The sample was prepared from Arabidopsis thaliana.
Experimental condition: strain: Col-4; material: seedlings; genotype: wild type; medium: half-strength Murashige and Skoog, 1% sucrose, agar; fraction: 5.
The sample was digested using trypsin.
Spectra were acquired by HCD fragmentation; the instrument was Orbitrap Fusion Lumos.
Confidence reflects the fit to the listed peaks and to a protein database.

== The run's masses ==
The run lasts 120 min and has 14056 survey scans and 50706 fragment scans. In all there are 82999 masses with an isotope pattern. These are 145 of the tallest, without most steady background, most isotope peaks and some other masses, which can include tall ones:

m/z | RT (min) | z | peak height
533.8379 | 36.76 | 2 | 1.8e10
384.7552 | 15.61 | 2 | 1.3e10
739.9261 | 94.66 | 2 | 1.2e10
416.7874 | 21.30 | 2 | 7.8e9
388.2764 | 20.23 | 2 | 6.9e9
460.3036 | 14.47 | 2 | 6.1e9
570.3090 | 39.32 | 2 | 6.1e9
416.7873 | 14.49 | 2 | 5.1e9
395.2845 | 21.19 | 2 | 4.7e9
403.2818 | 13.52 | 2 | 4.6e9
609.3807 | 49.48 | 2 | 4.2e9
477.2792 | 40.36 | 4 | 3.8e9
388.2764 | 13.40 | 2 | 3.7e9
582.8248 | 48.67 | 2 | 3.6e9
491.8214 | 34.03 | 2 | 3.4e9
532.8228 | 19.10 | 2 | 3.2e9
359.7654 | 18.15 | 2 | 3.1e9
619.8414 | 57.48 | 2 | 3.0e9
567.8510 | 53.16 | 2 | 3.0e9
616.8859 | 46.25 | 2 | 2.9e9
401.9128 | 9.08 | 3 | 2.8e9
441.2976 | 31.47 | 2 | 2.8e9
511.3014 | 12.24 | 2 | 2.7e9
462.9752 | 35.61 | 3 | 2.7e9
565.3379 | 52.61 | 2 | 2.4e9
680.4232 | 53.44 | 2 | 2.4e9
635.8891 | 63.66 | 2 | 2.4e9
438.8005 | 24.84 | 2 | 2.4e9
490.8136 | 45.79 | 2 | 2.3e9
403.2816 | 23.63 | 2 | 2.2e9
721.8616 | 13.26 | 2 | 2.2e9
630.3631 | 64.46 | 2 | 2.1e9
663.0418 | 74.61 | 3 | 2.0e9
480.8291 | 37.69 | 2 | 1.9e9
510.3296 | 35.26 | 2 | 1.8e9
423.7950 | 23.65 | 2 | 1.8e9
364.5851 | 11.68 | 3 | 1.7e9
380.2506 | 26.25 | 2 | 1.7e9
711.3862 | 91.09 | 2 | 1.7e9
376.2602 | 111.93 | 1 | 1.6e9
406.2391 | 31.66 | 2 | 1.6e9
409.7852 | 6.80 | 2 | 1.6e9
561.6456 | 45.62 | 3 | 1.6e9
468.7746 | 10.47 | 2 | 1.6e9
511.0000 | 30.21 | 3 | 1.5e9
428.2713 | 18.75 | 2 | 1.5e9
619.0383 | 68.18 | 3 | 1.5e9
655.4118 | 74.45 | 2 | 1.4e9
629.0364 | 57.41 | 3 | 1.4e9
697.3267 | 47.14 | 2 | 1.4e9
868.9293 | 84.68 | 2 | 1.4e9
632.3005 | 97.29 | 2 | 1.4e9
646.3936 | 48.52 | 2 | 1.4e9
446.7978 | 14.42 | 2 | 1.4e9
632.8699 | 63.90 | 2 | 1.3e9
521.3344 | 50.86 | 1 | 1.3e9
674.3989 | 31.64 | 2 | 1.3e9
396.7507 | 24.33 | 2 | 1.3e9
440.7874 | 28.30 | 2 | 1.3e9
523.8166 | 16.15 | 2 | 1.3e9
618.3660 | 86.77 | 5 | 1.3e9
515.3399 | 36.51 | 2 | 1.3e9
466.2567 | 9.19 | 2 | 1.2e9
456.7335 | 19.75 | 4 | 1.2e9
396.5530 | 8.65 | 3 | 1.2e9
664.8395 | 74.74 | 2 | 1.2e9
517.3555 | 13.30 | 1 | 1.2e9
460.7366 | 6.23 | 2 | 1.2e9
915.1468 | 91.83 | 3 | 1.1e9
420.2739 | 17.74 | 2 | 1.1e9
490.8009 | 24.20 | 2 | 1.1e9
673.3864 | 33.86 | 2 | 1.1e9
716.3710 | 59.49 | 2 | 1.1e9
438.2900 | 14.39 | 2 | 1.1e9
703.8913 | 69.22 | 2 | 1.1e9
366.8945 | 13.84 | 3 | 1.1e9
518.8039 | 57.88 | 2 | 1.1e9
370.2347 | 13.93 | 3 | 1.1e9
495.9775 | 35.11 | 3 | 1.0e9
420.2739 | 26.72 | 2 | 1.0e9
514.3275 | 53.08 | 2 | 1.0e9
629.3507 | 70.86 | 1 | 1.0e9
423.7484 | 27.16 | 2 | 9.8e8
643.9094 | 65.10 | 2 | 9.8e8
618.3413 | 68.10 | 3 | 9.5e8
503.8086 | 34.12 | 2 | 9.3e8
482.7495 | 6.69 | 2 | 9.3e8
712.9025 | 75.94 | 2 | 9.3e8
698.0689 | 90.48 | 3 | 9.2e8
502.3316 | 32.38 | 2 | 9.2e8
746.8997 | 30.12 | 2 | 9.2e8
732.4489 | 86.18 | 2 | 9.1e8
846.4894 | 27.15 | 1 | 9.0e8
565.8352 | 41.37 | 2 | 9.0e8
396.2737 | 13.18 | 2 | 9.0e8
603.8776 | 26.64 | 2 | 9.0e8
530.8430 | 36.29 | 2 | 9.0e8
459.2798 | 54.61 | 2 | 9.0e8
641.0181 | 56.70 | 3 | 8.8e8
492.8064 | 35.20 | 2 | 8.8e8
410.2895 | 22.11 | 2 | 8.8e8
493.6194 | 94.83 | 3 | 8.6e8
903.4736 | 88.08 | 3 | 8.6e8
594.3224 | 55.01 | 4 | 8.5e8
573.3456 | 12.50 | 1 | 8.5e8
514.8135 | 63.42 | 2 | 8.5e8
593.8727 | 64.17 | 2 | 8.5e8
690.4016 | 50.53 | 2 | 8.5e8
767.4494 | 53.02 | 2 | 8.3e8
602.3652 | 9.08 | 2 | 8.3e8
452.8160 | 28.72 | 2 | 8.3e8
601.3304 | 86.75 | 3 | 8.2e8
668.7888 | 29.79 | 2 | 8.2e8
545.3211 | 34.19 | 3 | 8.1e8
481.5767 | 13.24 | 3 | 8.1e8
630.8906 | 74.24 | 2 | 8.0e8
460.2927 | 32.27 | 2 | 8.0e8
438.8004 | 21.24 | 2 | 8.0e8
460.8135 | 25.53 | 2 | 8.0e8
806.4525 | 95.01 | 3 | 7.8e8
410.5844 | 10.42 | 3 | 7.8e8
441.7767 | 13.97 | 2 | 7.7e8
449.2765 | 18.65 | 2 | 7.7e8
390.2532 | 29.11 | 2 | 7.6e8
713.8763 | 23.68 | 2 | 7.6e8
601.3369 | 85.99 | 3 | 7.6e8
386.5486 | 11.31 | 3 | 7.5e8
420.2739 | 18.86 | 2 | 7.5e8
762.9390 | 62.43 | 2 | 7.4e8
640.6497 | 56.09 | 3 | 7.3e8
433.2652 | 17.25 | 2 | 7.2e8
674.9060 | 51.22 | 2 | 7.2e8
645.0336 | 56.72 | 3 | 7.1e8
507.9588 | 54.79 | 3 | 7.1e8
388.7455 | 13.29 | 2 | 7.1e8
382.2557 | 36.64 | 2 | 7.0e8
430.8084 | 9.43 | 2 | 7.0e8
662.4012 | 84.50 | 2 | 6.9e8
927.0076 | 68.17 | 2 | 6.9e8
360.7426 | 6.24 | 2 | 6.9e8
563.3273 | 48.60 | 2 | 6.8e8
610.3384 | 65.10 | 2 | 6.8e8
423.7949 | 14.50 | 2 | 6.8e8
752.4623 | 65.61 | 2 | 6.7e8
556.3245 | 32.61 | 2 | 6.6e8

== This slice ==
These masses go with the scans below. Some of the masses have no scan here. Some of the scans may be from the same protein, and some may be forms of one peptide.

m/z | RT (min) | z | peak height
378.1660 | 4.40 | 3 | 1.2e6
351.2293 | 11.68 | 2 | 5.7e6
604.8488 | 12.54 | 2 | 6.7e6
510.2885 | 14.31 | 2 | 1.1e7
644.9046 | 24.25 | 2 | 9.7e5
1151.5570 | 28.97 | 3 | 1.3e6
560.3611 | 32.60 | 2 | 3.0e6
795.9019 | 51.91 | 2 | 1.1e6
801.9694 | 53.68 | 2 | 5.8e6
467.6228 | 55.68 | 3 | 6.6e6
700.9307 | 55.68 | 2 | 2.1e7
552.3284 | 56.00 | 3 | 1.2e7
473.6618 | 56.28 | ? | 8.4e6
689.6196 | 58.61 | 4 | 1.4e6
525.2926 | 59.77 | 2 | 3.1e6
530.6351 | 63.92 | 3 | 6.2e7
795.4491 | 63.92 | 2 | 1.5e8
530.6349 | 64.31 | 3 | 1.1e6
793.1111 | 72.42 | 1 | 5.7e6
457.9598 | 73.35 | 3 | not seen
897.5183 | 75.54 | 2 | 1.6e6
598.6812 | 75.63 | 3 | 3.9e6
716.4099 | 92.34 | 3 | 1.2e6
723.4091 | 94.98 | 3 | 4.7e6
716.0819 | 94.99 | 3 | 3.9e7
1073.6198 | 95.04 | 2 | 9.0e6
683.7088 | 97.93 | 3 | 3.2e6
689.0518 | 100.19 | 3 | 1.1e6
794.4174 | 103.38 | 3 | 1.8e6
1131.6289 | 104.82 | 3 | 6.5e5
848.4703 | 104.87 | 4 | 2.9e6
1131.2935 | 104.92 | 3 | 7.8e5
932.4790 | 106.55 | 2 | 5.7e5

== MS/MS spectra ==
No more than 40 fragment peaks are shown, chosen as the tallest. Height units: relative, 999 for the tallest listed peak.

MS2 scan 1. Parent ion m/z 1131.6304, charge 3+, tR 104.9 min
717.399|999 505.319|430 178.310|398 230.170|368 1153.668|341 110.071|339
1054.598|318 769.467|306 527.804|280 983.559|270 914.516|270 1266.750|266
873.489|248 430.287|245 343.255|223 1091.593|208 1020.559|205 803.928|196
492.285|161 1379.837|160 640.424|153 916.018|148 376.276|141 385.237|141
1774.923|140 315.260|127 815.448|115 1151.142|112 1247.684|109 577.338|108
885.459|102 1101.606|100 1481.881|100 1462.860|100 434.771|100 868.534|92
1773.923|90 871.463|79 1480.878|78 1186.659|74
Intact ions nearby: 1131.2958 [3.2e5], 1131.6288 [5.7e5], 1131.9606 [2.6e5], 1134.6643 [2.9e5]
Candidate: [TMT6plex]-ISPIEVDAVLLTHPDVSQGVAFGVPDEK[TMT6plex] selected as M+2 (good, 95%) / [TMT6plex]-ISPIEVDAVLLTHPDVSQ[Deamidated]GVAFGVPDEK[TMT6plex] selected as M+1 (speculative, 5%)
From: Oxalate--CoA ligase (AAE3, Q9SMT7)
Marked peaks (top candidate): y4 = 717.399 | y2 = 505.319 | whole tag = 230.170 | b9 = 1153.668 | imm. H = 110.071 | b8 = 1054.598 | b5 = 769.467 | b7 = 983.559 | b10 = 1266.750 | y6 = 873.489 | b2 = 430.287 | b1 = 343.255 | y8 = 1091.593 | y7 = 1020.559 | b11 = 1379.837 | b4 = 640.424 | y1 = 376.276 | y15 13C = 1774.923 | a1 = 315.260 | y10 = 1247.684 | b12 13C = 1481.881 | b12-H2O = 1462.860 | b6 = 868.534 | y15 = 1773.923 | b12 = 1480.878

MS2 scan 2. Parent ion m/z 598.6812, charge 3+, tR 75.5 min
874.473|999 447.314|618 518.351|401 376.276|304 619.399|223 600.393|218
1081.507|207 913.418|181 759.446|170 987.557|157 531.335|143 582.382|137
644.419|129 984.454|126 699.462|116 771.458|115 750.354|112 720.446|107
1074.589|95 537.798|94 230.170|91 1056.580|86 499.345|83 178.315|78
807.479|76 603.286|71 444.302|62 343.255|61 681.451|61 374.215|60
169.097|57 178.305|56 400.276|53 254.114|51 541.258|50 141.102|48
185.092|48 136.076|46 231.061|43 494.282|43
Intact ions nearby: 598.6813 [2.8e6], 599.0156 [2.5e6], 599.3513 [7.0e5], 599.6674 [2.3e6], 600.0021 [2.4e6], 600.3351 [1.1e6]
Candidate: [TMT6plex]-ITSLDDLSTTAAK[TMT6plex] (firm, 99%)
From: E3 ubiquitin-protein ligase UPL3 (UPL3, Q6WWW4)
Marked peaks: b6 = 874.473 | y2 = 447.314 | y3 = 518.351 | y1 = 376.276 | y4 = 619.399 | b5 = 759.446 | b7 = 987.557 | b3 = 531.335 | b4 = 644.419 | y5 = 720.446 | b8 = 1074.589 | whole tag = 230.170 | b8-H2O = 1056.580 | y6 = 807.479 | b2 = 444.302 | b1 = 343.255 | int DD = 231.061

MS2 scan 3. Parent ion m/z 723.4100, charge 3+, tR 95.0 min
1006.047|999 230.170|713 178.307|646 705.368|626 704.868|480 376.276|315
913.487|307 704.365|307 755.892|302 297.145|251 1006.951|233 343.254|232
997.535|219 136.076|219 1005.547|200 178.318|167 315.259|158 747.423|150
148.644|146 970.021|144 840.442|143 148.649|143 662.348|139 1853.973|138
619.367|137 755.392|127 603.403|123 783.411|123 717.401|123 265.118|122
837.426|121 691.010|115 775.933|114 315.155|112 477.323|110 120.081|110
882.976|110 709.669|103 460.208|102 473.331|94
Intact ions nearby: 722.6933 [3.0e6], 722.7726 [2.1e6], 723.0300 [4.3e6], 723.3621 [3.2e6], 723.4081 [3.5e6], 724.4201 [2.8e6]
Candidate: [TMT6plex]-LFEQIQANQLENLK[TMT6plex] and a sodium ion in place of a proton (+21.982 Da), position not fixed by the fragments (tentative, 40%) / something else (tentative, 60%)
From: Threonine--tRNA ligase, mitochondrial 1 (THRRS, O04630), if the peptide is right
Marked peaks: whole tag = 230.170 | y1 = 376.276 | y13++ = 913.487 | b1 = 343.254 | a1 = 315.259 | b4 = 747.423 | b3 = 619.367 | y3 = 603.403 | precursor-H2O+++ = 717.401 | imm. F = 120.081

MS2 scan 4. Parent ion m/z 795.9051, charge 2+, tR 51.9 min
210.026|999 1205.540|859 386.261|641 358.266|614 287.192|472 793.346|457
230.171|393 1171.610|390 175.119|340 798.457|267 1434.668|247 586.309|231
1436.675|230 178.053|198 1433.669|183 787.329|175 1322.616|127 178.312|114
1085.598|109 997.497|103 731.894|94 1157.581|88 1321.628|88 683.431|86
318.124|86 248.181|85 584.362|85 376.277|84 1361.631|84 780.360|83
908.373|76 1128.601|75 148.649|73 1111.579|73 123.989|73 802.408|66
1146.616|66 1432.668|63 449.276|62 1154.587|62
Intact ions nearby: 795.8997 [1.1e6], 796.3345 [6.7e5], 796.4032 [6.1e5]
Candidate: [TMT6plex]-GVPTVDMNNVC[Carbamidomethyl]R (firm, 99%)
From: CRS2-associated factor 2, chloroplastic (At1g23400, Q9LDA9)
Marked peaks: y10 = 1205.540 | b2 = 386.261 | a2 = 358.266 | b1 = 287.192 | y6 = 793.346 | whole tag = 230.171 | y1 = 175.119 | b6 = 798.457 | b9 = 1157.581 | b5 = 683.431 | y2-NH3 = 318.124 | b4 = 584.362 | y7 = 908.373

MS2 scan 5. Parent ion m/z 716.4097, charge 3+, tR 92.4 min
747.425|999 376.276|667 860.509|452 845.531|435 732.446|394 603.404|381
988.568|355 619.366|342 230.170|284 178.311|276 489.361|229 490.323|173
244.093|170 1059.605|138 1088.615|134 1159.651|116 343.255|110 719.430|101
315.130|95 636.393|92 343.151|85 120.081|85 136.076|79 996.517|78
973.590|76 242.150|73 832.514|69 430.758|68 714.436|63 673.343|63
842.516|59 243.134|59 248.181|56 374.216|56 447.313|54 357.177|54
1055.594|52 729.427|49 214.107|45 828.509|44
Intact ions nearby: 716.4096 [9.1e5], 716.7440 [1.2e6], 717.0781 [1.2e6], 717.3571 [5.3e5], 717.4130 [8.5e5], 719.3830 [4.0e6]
Candidate: [TMT6plex]-LFEQIQAN[Deamidated]QLENLK[TMT6plex] (firm, 98%)
From: Threonine--tRNA ligase, mitochondrial 1 (THRRS, O04630)
Marked peaks: b4 = 747.425 | y1 = 376.276 | b5 = 860.509 | y5 = 845.531 | y4 = 732.446 | y3 = 603.404 | b6 = 988.568 | b3 = 619.366 | whole tag = 230.170 | y2 = 489.361 | b2 = 490.323 | int N[Deamidated]Q = 244.093 | b7 = 1059.605 | y7 = 1088.615 | y8 = 1159.651 | b1 = 343.255 | a4 = 719.430 | int QAN[Deamidated] = 315.130 | imm. F = 120.081 | y6 = 973.590 | int QI = 242.150 | a5 = 832.514 | y4-H2O = 714.436 | int LE = 243.134 | int N[Deamidated]QL = 357.177 | y5-NH3 = 828.509

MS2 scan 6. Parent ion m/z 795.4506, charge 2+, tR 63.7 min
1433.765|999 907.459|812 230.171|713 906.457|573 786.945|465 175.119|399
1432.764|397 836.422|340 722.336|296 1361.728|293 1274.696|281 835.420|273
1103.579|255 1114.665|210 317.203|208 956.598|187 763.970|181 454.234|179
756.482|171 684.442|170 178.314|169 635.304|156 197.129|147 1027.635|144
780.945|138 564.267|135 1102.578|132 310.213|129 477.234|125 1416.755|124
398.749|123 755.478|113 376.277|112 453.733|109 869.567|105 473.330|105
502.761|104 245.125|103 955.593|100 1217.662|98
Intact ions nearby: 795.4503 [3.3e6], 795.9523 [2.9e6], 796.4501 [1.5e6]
Candidate: [TMT6plex]-SC[Carbamidomethyl]SASLAPVILSR (firm, 99%)
From: Oxalate--CoA ligase (AAE3, Q9SMT7)
Marked peaks: whole tag = 230.171 | b7 = 906.457 | y1 = 175.119 | b5 = 722.336 | b6 = 835.420 | b1 = 317.203 | y6 = 684.442 | b4 = 635.304 | b3 = 564.267 | b9 = 1102.578 | int PVI = 310.213 | b2 = 477.234 | y7 = 755.478 | y2-NH3 = 245.125 | y9 = 955.593

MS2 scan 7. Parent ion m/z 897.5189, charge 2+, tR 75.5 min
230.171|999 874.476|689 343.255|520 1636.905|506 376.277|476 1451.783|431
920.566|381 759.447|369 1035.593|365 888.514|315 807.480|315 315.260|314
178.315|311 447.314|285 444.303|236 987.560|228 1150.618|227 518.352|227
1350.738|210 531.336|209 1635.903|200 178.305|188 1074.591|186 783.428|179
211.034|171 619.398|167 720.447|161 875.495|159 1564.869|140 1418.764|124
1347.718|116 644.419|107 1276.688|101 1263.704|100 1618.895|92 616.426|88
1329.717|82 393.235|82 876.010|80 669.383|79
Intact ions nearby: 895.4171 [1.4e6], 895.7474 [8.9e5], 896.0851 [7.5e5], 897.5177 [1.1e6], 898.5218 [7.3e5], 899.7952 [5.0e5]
The same neutral mass as scan 2, in a different charge state and at about the same time. Recurring here: scan 2's b7, b8, y1, y2, y3, y4, y5 and y6.
Candidate: [TMT6plex]-ITSLDDLSTTAAK[TMT6plex] (firm, 99%)
From: E3 ubiquitin-protein ligase UPL3 (UPL3, Q6WWW4)
Marked peaks: whole tag = 230.171 | b6 = 874.476 | b1 = 343.255 | y1 = 376.277 | y12 = 1451.783 | y7 = 920.566 | b5 = 759.447 | y8 = 1035.593 | precursor-H2O++ = 888.514 | y6 = 807.480 | a1 = 315.260 | y2 = 447.314 | b2 = 444.303 | b7 = 987.560 | y9 = 1150.618 | y3 = 518.352 | y11 = 1350.738 | b3 = 531.336 | b8 = 1074.591 | y4 = 619.398 | y5 = 720.447 | b12 = 1418.764 | b11 = 1347.718 | b4 = 644.419 | b10 = 1276.688 | y10 = 1263.704 | a4 = 616.426 | b11-H2O = 1329.717

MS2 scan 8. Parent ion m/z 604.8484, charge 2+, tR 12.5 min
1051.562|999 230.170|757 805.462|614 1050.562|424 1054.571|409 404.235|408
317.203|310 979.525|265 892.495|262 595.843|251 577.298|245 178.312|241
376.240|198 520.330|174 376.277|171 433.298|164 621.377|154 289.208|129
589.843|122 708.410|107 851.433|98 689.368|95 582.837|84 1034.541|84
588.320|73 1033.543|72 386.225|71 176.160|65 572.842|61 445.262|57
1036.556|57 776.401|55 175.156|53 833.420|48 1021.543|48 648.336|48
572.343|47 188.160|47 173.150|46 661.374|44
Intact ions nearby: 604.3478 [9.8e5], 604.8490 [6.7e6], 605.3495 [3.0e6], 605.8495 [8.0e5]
Candidate: [TMT6plex]-SSPSTSGK[TMT6plex] (firm, 99%)
From: E3 ubiquitin-protein ligase UPL3 (UPL3, Q6WWW4)
Marked peaks: whole tag = 230.170 | y6 = 805.462 | b2 = 404.235 | b1 = 317.203 | y7 = 892.495 | precursor-H2O++ = 595.843 | a2 = 376.240 | y3 = 520.330 | y1 = 376.277 | y2 = 433.298 | y4 = 621.377 | a1 = 289.208 | y5 = 708.410 | b5 = 689.368 | b4 = 588.320 | b2-H2O = 386.225 | b6 = 776.401 | b7 = 833.420 | a5 = 661.374

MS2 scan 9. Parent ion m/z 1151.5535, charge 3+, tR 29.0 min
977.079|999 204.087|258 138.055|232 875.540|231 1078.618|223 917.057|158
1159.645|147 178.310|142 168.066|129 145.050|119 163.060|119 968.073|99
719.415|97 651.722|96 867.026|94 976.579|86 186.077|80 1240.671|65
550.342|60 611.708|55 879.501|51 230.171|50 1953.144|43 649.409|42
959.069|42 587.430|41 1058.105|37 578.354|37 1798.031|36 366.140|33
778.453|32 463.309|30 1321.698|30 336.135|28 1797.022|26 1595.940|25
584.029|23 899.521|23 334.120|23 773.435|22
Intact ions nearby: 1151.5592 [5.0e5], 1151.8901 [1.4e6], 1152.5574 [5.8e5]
Candidate: [TMT6plex]-K[TMT6plex]AN[Glycan:HexNAc2Hex8]VTEVSSK[TMT6plex] (good, 90%)
From: Kunitz trypsin inhibitor 4 (KTI4, Q8RXD5)
Marked peaks: Y1++ = 977.079 | HexNAc oxonium = 204.087 | HexNAc fragment oxonium = 138.055 | Y0++ = 875.540 | Y2++ = 1078.618 | Y3++ = 1159.645 | HexNAc-2H2O oxonium = 168.066 | Y2+++ = 719.415 | Y1+++ = 651.722 | HexNAc-H2O oxonium = 186.077 | Y4++ = 1240.671 | y3 = 550.342 | y6 = 879.501 | whole tag = 230.171 | Y1 = 1953.144 | y4 = 649.409 | b1 = 587.430 | HexHexNAc oxonium = 366.140 | y5 = 778.453 | y2 = 463.309 | Y5++ = 1321.698 | Y0+++ = 584.029 | Y3+++ = 773.435

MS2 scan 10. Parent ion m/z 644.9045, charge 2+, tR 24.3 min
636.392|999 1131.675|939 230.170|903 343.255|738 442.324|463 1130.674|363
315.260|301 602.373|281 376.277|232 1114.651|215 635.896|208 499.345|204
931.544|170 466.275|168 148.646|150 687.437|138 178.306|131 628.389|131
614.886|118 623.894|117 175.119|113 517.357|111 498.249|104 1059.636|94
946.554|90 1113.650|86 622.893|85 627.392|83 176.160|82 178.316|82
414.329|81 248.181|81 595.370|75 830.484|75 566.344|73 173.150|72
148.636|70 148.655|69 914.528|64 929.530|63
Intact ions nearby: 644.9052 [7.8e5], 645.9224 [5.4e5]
Candidate: [TMT6plex]-LSTRPEK[TMT6plex] (tentative, 60%) / something else (tentative, 40%)
From: Threonine--tRNA ligase, mitochondrial 1 (THRRS, O04630) (or a close relative), if the peptide is right
Marked peaks: precursor-NH3++ = 636.392 | whole tag = 230.170 | b1 = 343.255 | a1 = 315.260 | y3 = 602.373 | y1 = 376.277 | precursor-H2O++ = 635.896 | b4 = 687.437 | y6 = 946.554 | y6-NH3 = 929.530

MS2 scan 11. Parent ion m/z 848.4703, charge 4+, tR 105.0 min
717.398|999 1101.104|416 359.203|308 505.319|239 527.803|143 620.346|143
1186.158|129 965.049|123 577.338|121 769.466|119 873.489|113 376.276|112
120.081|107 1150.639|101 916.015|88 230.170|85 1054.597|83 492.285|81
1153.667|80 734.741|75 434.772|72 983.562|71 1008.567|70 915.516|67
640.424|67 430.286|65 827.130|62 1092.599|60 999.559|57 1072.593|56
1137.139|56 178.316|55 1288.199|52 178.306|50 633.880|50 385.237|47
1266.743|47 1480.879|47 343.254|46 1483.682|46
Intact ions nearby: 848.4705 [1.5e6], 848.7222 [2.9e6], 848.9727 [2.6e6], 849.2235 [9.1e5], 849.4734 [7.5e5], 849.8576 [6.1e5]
Candidate: [TMT6plex]-ISPIEVDAVLLTHPDVSQGVAFGVPDEK[TMT6plex] (firm, 99%)
From: Oxalate--CoA ligase (AAE3, Q9SMT7)
Marked peaks: y4 = 717.398 | b19++ = 1101.104 | y4++ = 359.203 | y2 = 505.319 | y3 = 620.346 | b21++ = 1186.158 | b16++ = 965.049 | b5 = 769.466 | y6 = 873.489 | y1 = 376.276 | imm. F = 120.081 | b20++ = 1150.639 | b15++ 13C = 916.015 | whole tag = 230.170 | b8 = 1054.597 | b9 = 1153.667 | b7 = 983.562 | b17++ = 1008.567 | b15++ = 915.516 | b4 = 640.424 | b2 = 430.286 | b19-NH3++ = 1092.599 | b17-H2O++ = 999.559 | b18++ = 1072.593 | b23++ = 1288.199 | b10 = 1266.743 | b12 = 1480.879 | b1 = 343.254

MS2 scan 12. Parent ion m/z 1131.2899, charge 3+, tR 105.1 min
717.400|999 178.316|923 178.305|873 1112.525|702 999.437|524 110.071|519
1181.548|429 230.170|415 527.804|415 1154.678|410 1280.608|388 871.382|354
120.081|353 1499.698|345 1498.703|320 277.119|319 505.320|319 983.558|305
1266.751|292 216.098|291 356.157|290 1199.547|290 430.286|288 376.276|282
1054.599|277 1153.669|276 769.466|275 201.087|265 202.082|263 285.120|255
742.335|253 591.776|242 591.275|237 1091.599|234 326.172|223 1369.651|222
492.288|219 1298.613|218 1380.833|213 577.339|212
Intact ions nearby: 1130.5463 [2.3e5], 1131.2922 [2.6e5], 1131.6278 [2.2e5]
Candidate: [TMT6plex]-ISPIEVDAVLLTHPDVSQGVAFGVPDEK[TMT6plex] selected as M+1 (fair, 75%) / [TMT6plex]-ISPIEVDAVLLTHPDVSQ[Deamidated]GVAFGVPDEK[TMT6plex] (speculative, 10%)
From: Oxalate--CoA ligase (AAE3, Q9SMT7)
Marked peaks (top candidate): y4 = 717.400 | imm. H = 110.071 | whole tag = 230.170 | b9 13C = 1154.678 | imm. F = 120.081 | y2 = 505.320 | b7 = 983.558 | b10 = 1266.751 | b2 = 430.286 | y1 = 376.276 | b8 = 1054.599 | b9 = 1153.669 | b5 = 769.466 | y8 = 1091.599

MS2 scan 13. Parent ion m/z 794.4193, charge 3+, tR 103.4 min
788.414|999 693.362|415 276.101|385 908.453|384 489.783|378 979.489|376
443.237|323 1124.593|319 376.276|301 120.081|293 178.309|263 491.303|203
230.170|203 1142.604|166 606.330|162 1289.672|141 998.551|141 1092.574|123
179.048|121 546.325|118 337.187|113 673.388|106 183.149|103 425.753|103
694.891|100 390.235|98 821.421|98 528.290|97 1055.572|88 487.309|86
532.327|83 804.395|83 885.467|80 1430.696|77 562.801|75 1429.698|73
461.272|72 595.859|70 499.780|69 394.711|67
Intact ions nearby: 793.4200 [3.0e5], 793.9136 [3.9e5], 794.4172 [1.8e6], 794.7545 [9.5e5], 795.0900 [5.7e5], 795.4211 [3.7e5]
Candidate: [TMT6plex]-GVTWDPIGSFIASQSDDK[TMT6plex] (firm, 99%)
From: Protein HIRA (HIRA, Q9LXN4)
Marked peaks: b5 = 788.414 | y4 = 693.362 | y6 = 908.453 | y7 = 979.489 | b9-H2O = 1124.593 | y1 = 376.276 | imm. F = 120.081 | y2 = 491.303 | whole tag = 230.170 | b9 = 1142.604 | y3 = 606.330 | b10 = 1289.672 | b7 = 998.551 | y8 = 1092.574 | b4 = 673.388 | y5 = 821.421 | b8 = 1055.572 | b3 = 487.309 | y5-NH3 = 804.395 | b6 = 885.467

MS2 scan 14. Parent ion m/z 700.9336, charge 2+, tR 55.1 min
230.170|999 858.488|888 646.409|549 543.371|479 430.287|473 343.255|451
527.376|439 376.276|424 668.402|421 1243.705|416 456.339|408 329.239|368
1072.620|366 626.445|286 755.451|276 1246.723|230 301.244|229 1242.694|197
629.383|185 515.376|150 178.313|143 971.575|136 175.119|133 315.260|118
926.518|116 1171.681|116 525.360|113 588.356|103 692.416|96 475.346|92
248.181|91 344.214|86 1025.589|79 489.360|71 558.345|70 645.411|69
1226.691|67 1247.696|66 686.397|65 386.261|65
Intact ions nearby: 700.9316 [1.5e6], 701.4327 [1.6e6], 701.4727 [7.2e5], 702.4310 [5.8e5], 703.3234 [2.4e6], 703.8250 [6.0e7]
Candidate: [TMT6plex]-VTLPDGNVK[TMT6plex] (firm, 99%)
From: Threonine--tRNA ligase, mitochondrial 1 (THRRS, O04630)
Marked peaks: whole tag = 230.170 | y6 = 858.488 | y4 = 646.409 | b3 = 543.371 | b2 = 430.287 | y1 = 376.276 | b1 = 329.239 | y8 = 1072.620 | b5 = 755.451 | a1 = 301.244 | y4-NH3 = 629.383 | a3 = 515.376 | y7 = 971.575 | b7 = 926.518 | b3-H2O = 525.360 | precursor-NH3++ = 692.416 | y2 = 475.346 | b8 = 1025.589

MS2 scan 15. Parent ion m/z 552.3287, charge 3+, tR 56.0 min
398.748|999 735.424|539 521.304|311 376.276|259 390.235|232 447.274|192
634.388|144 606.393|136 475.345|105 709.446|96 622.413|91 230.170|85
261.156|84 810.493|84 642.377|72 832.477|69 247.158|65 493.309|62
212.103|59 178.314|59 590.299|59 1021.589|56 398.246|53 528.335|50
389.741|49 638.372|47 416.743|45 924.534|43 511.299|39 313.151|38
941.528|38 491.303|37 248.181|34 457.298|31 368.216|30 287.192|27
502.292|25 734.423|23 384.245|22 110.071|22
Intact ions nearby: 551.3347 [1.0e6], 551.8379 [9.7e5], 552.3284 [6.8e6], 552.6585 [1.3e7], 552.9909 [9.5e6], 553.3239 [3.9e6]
Candidate: [TMT6plex]-GPHIPNTSFVK[TMT6plex] (firm, 99%)
From: Threonine--tRNA ligase, mitochondrial 1 (THRRS, O04630)
Marked peaks: b3 = 521.304 | y1 = 376.276 | b4 = 634.388 | a4 = 606.393 | y2 = 475.345 | y4 = 709.446 | y3 = 622.413 | whole tag = 230.170 | b3++ = 261.156 | y5 = 810.493 | a3 = 493.309 | y7 = 1021.589 | y6 = 924.534 | y7++ = 511.299 | int PNT = 313.151 | b1 = 287.192 | y7-H2O++ = 502.292 | b2 = 384.245 | imm. H = 110.071

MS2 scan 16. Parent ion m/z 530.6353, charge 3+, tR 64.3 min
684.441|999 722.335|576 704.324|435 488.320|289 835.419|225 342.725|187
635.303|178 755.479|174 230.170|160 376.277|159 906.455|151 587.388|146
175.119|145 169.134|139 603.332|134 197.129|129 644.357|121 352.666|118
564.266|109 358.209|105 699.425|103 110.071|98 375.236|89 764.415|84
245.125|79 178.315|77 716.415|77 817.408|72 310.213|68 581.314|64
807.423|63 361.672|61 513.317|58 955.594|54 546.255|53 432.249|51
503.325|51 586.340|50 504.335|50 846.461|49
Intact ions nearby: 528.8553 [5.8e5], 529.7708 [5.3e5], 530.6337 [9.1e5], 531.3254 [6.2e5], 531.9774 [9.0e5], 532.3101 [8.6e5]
Same neutral mass as scan 6, at another charge. The peaks in common include that scan's b4, b5, b6, b7, y1, y6, y7 and y9.
Candidate: [TMT6plex]-SC[Carbamidomethyl]SASLAPVILSR (firm, 99%)
From: Oxalate--CoA ligase (AAE3, Q9SMT7)
Marked peaks: y6 = 684.441 | b5 = 722.335 | b5-H2O = 704.324 | y4 = 488.320 | b6 = 835.419 | y6++ = 342.725 | b4 = 635.303 | y7 = 755.479 | whole tag = 230.170 | b7 = 906.455 | y5 = 587.388 | y1 = 175.119 | int PV-CO = 169.134 | int PV = 197.129 | b3 = 564.266 | y3-NH3 = 358.209 | y3 = 375.236 | y2-NH3 = 245.125 | b6-H2O = 817.408 | int PVI = 310.213 | a6 = 807.423 | y9 = 955.594 | b3-H2O = 546.255

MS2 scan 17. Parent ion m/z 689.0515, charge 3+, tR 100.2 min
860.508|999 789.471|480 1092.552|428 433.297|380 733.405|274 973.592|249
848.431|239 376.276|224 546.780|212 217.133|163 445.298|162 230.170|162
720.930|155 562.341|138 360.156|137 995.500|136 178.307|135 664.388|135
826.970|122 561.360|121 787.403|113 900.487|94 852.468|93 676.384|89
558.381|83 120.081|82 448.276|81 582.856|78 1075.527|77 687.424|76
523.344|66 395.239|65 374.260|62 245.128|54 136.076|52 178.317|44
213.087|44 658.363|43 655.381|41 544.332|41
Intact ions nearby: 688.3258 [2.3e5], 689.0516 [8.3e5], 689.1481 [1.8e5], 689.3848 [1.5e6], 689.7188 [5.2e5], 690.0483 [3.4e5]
Candidate: [TMT6plex]-AFLEVALPFDGNEGK[TMT6plex] (firm, 99%)
From: E3 ubiquitin-protein ligase UPL3 (UPL3, Q6WWW4)
Marked peaks: b6 = 860.508 | b5 = 789.471 | y8 = 1092.552 | y2 = 433.297 | y5 = 733.405 | b7 = 973.592 | y6 = 848.431 | y1 = 376.276 | y8++ = 546.780 | int PF-CO = 217.133 | whole tag = 230.170 | y3 = 562.341 | int PFD = 360.156 | y7 = 995.500 | b3 = 561.360 | y4 = 676.384 | imm. F = 120.081 | b2 = 448.276 | y8-NH3 = 1075.527 | int PF = 245.128 | y3-H2O = 544.332
Probable second peptide in the scan: [TMT6plex]-VDVDELNTVAEEFK[TMT6plex] (3+), giving y2 = 523.344 | b4 = 658.363 | b5 = 787.403 | y5 = 852.468 | b6 = 900.487

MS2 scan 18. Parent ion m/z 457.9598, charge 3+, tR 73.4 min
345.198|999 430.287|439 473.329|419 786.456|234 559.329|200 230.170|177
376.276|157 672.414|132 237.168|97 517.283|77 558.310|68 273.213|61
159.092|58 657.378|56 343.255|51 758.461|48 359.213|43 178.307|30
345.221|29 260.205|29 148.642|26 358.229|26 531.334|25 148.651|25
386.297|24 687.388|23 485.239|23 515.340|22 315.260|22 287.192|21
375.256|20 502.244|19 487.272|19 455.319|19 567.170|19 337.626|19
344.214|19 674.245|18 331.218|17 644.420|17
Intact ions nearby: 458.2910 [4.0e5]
Candidate: [TMT6plex]-ISELNLPK[TMT6plex] (firm, 99%)
From: E3 ubiquitin-protein ligase UPL3 (UPL3, Q6WWW4) (or a close relative)
Marked peaks: b2 = 430.287 | y2 = 473.329 | b5 = 786.456 | b3 = 559.329 | whole tag = 230.170 | y1 = 376.276 | b4 = 672.414 | y2++ = 237.168 | b1 = 343.255 | a5 = 758.461 | a3 = 531.334 | a1 = 315.260 | y2-H2O = 455.319 | a4 = 644.420

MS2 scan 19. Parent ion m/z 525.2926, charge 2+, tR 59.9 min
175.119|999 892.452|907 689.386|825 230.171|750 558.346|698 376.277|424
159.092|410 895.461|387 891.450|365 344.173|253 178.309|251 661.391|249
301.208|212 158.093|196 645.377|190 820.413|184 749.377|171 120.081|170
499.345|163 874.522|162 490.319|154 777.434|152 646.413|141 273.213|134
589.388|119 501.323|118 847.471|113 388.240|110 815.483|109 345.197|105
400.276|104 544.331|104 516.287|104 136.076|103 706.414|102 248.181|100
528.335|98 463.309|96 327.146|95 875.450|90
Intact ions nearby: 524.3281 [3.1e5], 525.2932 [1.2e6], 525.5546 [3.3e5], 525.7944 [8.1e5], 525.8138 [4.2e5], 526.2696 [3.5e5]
Candidate: [TMT6plex]-ASLGMWR (firm, 99%)
From: E3 ubiquitin-protein ligase UPL3 (UPL3, Q6WWW4)
Marked peaks: y1 = 175.119 | b5 = 689.386 | whole tag = 230.171 | b4 = 558.346 | imm. W = 159.092 | y2-NH3 = 344.173 | a5 = 661.391 | b1 = 301.208 | y1-NH3 = 158.093 | y6 = 749.377 | a1 = 273.213 | b3 = 501.323 | b2 = 388.240 | precursor-H2O++ = 516.287

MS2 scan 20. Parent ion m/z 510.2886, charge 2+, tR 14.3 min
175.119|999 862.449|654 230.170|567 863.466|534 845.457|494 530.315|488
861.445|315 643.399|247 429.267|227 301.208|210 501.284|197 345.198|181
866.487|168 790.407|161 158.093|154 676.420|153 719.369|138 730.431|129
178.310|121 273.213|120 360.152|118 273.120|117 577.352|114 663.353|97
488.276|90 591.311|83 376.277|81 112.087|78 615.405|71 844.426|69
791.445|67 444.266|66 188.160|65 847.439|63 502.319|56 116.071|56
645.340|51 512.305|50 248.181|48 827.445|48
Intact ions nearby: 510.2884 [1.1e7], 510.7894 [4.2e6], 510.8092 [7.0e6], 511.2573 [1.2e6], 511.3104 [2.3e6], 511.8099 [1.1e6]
Candidate: [TMT6plex]-AQTLSDR (firm, 99%)
From: E3 ubiquitin-protein ligase UPL3 (UPL3, Q6WWW4)
Marked peaks: y1 = 175.119 | whole tag = 230.170 | b6 = 845.457 | b3 = 530.315 | b4 = 643.399 | b2 = 429.267 | b1 = 301.208 | precursor-H2O++ = 501.284 | y1-NH3 = 158.093 | y6 = 719.369 | b5 = 730.431 | a1 = 273.213 | y3-NH3 = 360.152 | y2-NH3 = 273.120 | y5 = 591.311 | imm. R-NH3 = 112.087 | a4 = 615.405 | a3 = 502.319 | b3-H2O = 512.305 | b6-H2O = 827.445

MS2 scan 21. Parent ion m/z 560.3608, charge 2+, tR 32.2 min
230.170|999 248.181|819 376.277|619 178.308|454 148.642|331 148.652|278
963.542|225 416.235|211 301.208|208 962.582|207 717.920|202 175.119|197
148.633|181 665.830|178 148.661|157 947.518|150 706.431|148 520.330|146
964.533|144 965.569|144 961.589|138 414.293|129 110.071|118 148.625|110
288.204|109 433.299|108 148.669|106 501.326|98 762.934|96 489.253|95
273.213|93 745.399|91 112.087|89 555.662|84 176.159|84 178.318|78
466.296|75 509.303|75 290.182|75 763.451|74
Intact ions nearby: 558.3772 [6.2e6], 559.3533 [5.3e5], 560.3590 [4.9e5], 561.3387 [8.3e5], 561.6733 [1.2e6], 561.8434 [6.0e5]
Candidate: [TMT6plex]-ALSVSGK[TMT6plex] (firm, 99%)
From: Oxalate--CoA ligase (AAE3, Q9SMT7)
Marked peaks: whole tag = 230.170 | y1 = 376.277 | b1 = 301.208 | y5 = 706.431 | y3 = 520.330 | b2 = 414.293 | y2 = 433.299 | b3 = 501.326 | a1 = 273.213

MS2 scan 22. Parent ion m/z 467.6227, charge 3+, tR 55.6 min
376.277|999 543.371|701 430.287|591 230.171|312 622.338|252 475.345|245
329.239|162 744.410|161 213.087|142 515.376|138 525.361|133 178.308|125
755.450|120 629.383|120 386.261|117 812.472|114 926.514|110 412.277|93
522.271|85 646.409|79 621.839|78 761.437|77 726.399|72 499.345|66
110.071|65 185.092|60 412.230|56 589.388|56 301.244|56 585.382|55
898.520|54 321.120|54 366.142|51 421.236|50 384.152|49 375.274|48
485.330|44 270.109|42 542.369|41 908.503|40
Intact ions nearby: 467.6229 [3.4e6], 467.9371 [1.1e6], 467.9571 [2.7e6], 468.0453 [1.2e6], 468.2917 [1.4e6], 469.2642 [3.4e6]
The same neutral mass as scan 14, in a different charge state and at about the same time. The peaks in common include scan 14's b1, b2, b3, b5, b7, y1, y2 and y4.
Candidate: [TMT6plex]-VTLPDGNVK[TMT6plex] (firm, 99%)
From: Threonine--tRNA ligase, mitochondrial 1 (THRRS, O04630)
Marked peaks: y1 = 376.277 | b3 = 543.371 | b2 = 430.287 | whole tag = 230.171 | y2 = 475.345 | b1 = 329.239 | y5-NH3 = 744.410 | int PD = 213.087 | a3 = 515.376 | b3-H2O = 525.361 | b5 = 755.450 | y4-NH3 = 629.383 | b6 = 812.472 | b7 = 926.514 | b2-H2O = 412.277 | y4 = 646.409 | y5 = 761.437 | int PD-CO = 185.092 | y3 = 589.388 | a1 = 301.244 | a7 = 898.520 | y6-NH3++ = 421.236 | int PDGN = 384.152 | int PDG = 270.109 | b7-H2O = 908.503

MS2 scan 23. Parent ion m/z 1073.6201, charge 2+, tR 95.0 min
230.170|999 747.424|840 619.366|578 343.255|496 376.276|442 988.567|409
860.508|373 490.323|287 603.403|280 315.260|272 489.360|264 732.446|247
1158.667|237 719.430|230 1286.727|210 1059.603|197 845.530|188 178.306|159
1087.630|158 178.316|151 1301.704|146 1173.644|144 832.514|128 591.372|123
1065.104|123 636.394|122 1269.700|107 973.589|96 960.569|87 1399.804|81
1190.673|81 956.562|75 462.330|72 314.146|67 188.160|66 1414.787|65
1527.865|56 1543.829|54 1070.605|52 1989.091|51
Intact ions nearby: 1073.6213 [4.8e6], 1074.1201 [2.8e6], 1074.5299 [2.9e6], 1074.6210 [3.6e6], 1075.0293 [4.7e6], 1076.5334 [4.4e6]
Compared with scan 5, the neutral mass is about 0.98 Da lighter. Shared peaks include that scan's b6, b7, y1, y2, y3, y4, y5 and y6. Shifted by that mass: that scan's y7 to 1087.630, y8 to 1158.667.
Candidate: [TMT6plex]-LFEQIQANQLENLK[TMT6plex] (firm, 99%)
From: Threonine--tRNA ligase, mitochondrial 1 (THRRS, O04630)
Marked peaks: whole tag = 230.170 | b4 = 747.424 | b3 = 619.366 | b1 = 343.255 | y1 = 376.276 | b6 = 988.567 | b5 = 860.508 | b2 = 490.323 | y3 = 603.403 | a1 = 315.260 | y2 = 489.360 | y4 = 732.446 | y8 = 1158.667 | a4 = 719.430 | y9 = 1286.727 | b7 = 1059.603 | y5 = 845.530 | y7 = 1087.630 | b9 = 1301.704 | b8 = 1173.644 | a5 = 832.514 | a3 = 591.372 | precursor-NH3++ = 1065.104 | y9-NH3 = 1269.700 | y6 = 973.589 | a6 = 960.569 | y10 = 1399.804 | y6-NH3 = 956.562 | a2 = 462.330 | int QAN = 314.146 | b10 = 1414.787 | y11 = 1527.865 | b11 = 1543.829 | y7-NH3 = 1070.605

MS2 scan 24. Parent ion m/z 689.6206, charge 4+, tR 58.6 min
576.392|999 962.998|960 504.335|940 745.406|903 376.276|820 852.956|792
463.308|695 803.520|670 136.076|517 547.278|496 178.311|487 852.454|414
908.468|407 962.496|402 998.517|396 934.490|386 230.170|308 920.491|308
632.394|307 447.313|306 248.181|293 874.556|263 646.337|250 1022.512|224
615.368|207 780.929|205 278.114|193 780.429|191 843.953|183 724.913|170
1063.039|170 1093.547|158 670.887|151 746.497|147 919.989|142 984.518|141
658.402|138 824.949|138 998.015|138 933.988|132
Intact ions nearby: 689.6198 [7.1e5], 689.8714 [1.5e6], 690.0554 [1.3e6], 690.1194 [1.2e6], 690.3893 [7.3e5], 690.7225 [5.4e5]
Candidate: no peptide assigned

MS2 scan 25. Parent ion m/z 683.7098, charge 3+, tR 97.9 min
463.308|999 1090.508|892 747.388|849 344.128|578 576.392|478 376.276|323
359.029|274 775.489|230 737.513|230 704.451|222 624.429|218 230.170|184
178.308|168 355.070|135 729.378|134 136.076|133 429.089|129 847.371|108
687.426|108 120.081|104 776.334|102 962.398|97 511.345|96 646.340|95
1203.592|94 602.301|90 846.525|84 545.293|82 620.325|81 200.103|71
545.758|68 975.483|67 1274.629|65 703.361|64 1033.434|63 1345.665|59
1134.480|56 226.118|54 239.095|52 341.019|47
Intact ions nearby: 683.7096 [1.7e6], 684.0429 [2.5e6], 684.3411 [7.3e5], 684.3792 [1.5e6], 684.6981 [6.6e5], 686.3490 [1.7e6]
Candidate: [TMT6plex]-WETTPMDIAAQISK[TMT6plex] (firm, 99%)
From: Threonine--tRNA ligase, mitochondrial 1 (THRRS, O04630)
Marked peaks: y2 = 463.308 | b7 = 1090.508 | b4 = 747.388 | int PMD = 344.128 | y3 = 576.392 | y1 = 376.276 | y5 = 775.489 | y4 = 704.451 | whole tag = 230.170 | b4-H2O = 729.378 | y4-NH3 = 687.426 | b3 = 646.340 | b8 = 1203.592 | y6 = 846.525 | b2 = 545.293 | int AQ = 200.103 | b6 = 975.483 | b9 = 1274.629 | b10 = 1345.665

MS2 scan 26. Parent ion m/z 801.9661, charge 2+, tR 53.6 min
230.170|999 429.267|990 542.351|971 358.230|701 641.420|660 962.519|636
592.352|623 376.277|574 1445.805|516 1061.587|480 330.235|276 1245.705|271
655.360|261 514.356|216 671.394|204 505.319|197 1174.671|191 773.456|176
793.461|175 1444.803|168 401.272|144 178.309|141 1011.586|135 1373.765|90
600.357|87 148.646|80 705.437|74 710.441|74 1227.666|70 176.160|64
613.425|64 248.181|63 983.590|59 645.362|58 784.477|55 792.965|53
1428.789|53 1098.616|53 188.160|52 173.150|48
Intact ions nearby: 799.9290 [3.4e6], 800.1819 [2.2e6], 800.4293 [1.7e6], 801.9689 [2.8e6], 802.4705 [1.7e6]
Candidate: [TMT6plex]-QAIVC[Carbamidomethyl]PISEK[TMT6plex] (firm, 99%)
From: Threonine--tRNA ligase, mitochondrial 1 (THRRS, O04630)
Marked peaks: whole tag = 230.170 | b2 = 429.267 | b3 = 542.351 | b1 = 358.230 | b4 = 641.420 | y6 = 962.519 | y3 = 592.352 | y1 = 376.277 | y7 = 1061.587 | a1 = 330.235 | y9 = 1245.705 | a3 = 514.356 | y2 = 505.319 | y8 = 1174.671 | precursor-NH3++ = 793.461 | a2 = 401.272 | b7 = 1011.586 | y4 = 705.437 | b9 = 1227.666 | a4 = 613.425 | a7 = 983.590 | y5-H2O = 784.477 | precursor-H2O++ = 792.965 | b8 = 1098.616

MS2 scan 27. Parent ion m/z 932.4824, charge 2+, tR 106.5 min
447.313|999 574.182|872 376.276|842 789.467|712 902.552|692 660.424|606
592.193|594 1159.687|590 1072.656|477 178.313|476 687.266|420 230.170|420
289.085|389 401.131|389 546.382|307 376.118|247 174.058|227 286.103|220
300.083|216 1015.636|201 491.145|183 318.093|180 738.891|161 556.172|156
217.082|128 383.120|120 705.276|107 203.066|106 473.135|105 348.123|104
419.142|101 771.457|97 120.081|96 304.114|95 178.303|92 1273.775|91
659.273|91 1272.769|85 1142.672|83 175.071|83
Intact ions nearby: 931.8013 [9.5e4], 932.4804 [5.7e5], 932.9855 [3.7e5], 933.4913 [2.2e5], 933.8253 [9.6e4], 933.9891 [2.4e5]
Candidate: [Acetyl]-MDSDTLSGLLENVAK[TMT6plex] (firm, 99%)
From: Oxalate--CoA ligase (AAE3, Q9SMT7)
Marked peaks: y2 = 447.313 | b5-H2O = 574.182 | y1 = 376.276 | y5 = 789.467 | y6 = 902.552 | y4 = 660.424 | b5 = 592.193 | y9 = 1159.687 | y8 = 1072.656 | b6-H2O = 687.266 | whole tag = 230.170 | b2 = 289.085 | y3 = 546.382 | b3 = 376.118 | b1 = 174.058 | int SDT-H2O = 286.103 | int DSD-H2O = 300.083 | y7 = 1015.636 | b4 = 491.145 | int DSD = 318.093 | int DT = 217.082 | b6 = 705.276 | int DS = 203.066 | b4-H2O = 473.135 | a3 = 348.123 | int DSDT = 419.142 | y5-H2O = 771.457 | int SDT = 304.114 | y10 13C = 1273.775 | y10 = 1272.769 | y9-NH3 = 1142.672 | int DS-CO = 175.071

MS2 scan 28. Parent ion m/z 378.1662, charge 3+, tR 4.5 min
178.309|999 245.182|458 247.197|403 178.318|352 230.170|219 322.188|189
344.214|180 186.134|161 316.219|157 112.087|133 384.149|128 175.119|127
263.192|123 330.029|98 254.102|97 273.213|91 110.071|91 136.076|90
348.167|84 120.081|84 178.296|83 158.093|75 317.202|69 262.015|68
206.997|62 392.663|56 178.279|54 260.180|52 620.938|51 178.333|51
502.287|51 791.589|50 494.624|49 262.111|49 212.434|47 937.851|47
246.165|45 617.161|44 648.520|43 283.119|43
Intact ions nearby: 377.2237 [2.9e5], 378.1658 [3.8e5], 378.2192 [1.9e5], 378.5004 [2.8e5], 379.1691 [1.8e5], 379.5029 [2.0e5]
Candidate: not identified

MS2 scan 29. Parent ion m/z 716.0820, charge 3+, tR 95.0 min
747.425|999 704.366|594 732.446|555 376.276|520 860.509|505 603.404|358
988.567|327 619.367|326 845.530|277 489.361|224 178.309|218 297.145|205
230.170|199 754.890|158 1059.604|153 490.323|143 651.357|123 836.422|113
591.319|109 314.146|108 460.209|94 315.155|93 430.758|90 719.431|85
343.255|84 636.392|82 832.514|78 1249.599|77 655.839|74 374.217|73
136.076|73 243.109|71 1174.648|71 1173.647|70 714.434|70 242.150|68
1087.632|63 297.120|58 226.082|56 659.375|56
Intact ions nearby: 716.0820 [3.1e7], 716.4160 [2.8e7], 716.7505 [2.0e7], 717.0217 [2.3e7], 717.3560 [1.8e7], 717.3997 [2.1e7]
Same neutral mass as scan 23, at another charge and at about the same time. The peaks in common include scan 23's b7, b8, y1, y2, y3, y4, y5 and y7.
Candidate: [TMT6plex]-LFEQIQANQLENLK[TMT6plex] (firm, 99%)
From: Threonine--tRNA ligase, mitochondrial 1 (THRRS, O04630)
Marked peaks: b4 = 747.425 | y4 = 732.446 | y1 = 376.276 | b5 = 860.509 | y3 = 603.404 | b6 = 988.567 | b3 = 619.367 | y5 = 845.530 | y2 = 489.361 | whole tag = 230.170 | b7 = 1059.604 | b2 = 490.323 | int QAN = 314.146 | a4 = 719.431 | b1 = 343.255 | a5 = 832.514 | int NQ = 243.109 | b8 13C = 1174.648 | b8 = 1173.647 | y4-H2O = 714.434 | int QI = 242.150 | y7 = 1087.632

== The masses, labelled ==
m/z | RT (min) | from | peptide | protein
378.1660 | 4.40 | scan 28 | no label | -
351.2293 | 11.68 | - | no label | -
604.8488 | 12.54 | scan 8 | [TMT6plex]-SSPSTSGK[TMT6plex] | UPL3
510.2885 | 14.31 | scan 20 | [TMT6plex]-AQTLSDR | UPL3
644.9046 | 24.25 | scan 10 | [TMT6plex]-LSTRPEK[TMT6plex] (uncertain) | THRRS (or a close relative), if the peptide is right
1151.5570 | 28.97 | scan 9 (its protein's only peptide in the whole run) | [TMT6plex]-K[TMT6plex]AN[Glycan:HexNAc2Hex8]VTEVSSK[TMT6plex] | KTI4 (rests on one peptide)
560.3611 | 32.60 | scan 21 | [TMT6plex]-ALSVSGK[TMT6plex] | AAE3
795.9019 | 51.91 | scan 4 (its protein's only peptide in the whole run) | [TMT6plex]-GVPTVDMNNVC[Carbamidomethyl]R | At1g23400 (rests on one peptide)
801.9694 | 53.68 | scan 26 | [TMT6plex]-QAIVC[Carbamidomethyl]PISEK[TMT6plex] | THRRS
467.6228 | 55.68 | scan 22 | [TMT6plex]-VTLPDGNVK[TMT6plex] | THRRS
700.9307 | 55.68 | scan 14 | [TMT6plex]-VTLPDGNVK[TMT6plex] | THRRS
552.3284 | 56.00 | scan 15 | [TMT6plex]-GPHIPNTSFVK[TMT6plex] | THRRS
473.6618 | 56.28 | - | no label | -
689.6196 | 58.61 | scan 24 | no label | -
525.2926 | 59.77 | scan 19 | [TMT6plex]-ASLGMWR | UPL3
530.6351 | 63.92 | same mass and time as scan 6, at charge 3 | [TMT6plex]-SC[Carbamidomethyl]SASLAPVILSR | AAE3
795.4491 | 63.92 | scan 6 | [TMT6plex]-SC[Carbamidomethyl]SASLAPVILSR | AAE3
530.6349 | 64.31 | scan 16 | [TMT6plex]-SC[Carbamidomethyl]SASLAPVILSR | AAE3
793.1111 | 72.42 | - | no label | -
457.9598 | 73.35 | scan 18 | [TMT6plex]-ISELNLPK[TMT6plex] | UPL3 (or a close relative)
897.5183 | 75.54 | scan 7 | [TMT6plex]-ITSLDDLSTTAAK[TMT6plex] | UPL3
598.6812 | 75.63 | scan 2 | [TMT6plex]-ITSLDDLSTTAAK[TMT6plex] | UPL3
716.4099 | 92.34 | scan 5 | [TMT6plex]-LFEQIQAN[Deamidated]QLENLK[TMT6plex] | THRRS
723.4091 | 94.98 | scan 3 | [TMT6plex]-LFEQIQANQLENLK[TMT6plex] with a sodium ion in place of a proton (+21.982 Da) (unlocalised) (only a guess) | THRRS, if the peptide is right
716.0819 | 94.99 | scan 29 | [TMT6plex]-LFEQIQANQLENLK[TMT6plex] | THRRS
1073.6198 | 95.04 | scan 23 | [TMT6plex]-LFEQIQANQLENLK[TMT6plex] | THRRS
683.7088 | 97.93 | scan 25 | [TMT6plex]-WETTPMDIAAQISK[TMT6plex] | THRRS
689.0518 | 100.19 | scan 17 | [TMT6plex]-AFLEVALPFDGNEGK[TMT6plex] | UPL3
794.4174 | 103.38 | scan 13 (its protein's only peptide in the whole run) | [TMT6plex]-GVTWDPIGSFIASQSDDK[TMT6plex] | HIRA (rests on one peptide)
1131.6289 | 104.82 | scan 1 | [TMT6plex]-ISPIEVDAVLLTHPDVSQGVAFGVPDEK[TMT6plex] selected as M+2 | AAE3
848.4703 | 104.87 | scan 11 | [TMT6plex]-ISPIEVDAVLLTHPDVSQGVAFGVPDEK[TMT6plex] | AAE3
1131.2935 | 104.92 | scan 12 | [TMT6plex]-ISPIEVDAVLLTHPDVSQGVAFGVPDEK[TMT6plex] selected as M+1 (uncertain) | AAE3
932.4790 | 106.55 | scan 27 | [Acetyl]-MDSDTLSGLLENVAK[TMT6plex] | AAE3

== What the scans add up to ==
- Scans 1, 6, 11, 12, 16, 21 and 27: 4 peptides of Oxalate--CoA ligase (AAE3, Q9SMT7). These scans cover residues 1-15, 22-28, 287-299 and 421-448 of its 514 residues.
- Scans 2, 7, 8, 17, 18, 19 and 20: 6 peptides of E3 ubiquitin-protein ligase UPL3 (UPL3, Q6WWW4). These scans cover residues 525-532, 843-850, 861-875, 1354-1360, 1366-1378 and 1527-1533 of its 1888 residues. 1 of the peptides could also come from a close relative.
- Scans 5, 14, 15, 22, 23, 25, 26 and 29: 5 peptides of Threonine--tRNA ligase, mitochondrial 1 (THRRS, O04630). These scans cover residues 55-68, 77-85, 90-103, 257-267 and 614-623 of its 709 residues. Scans 3 and 10 may belong here too.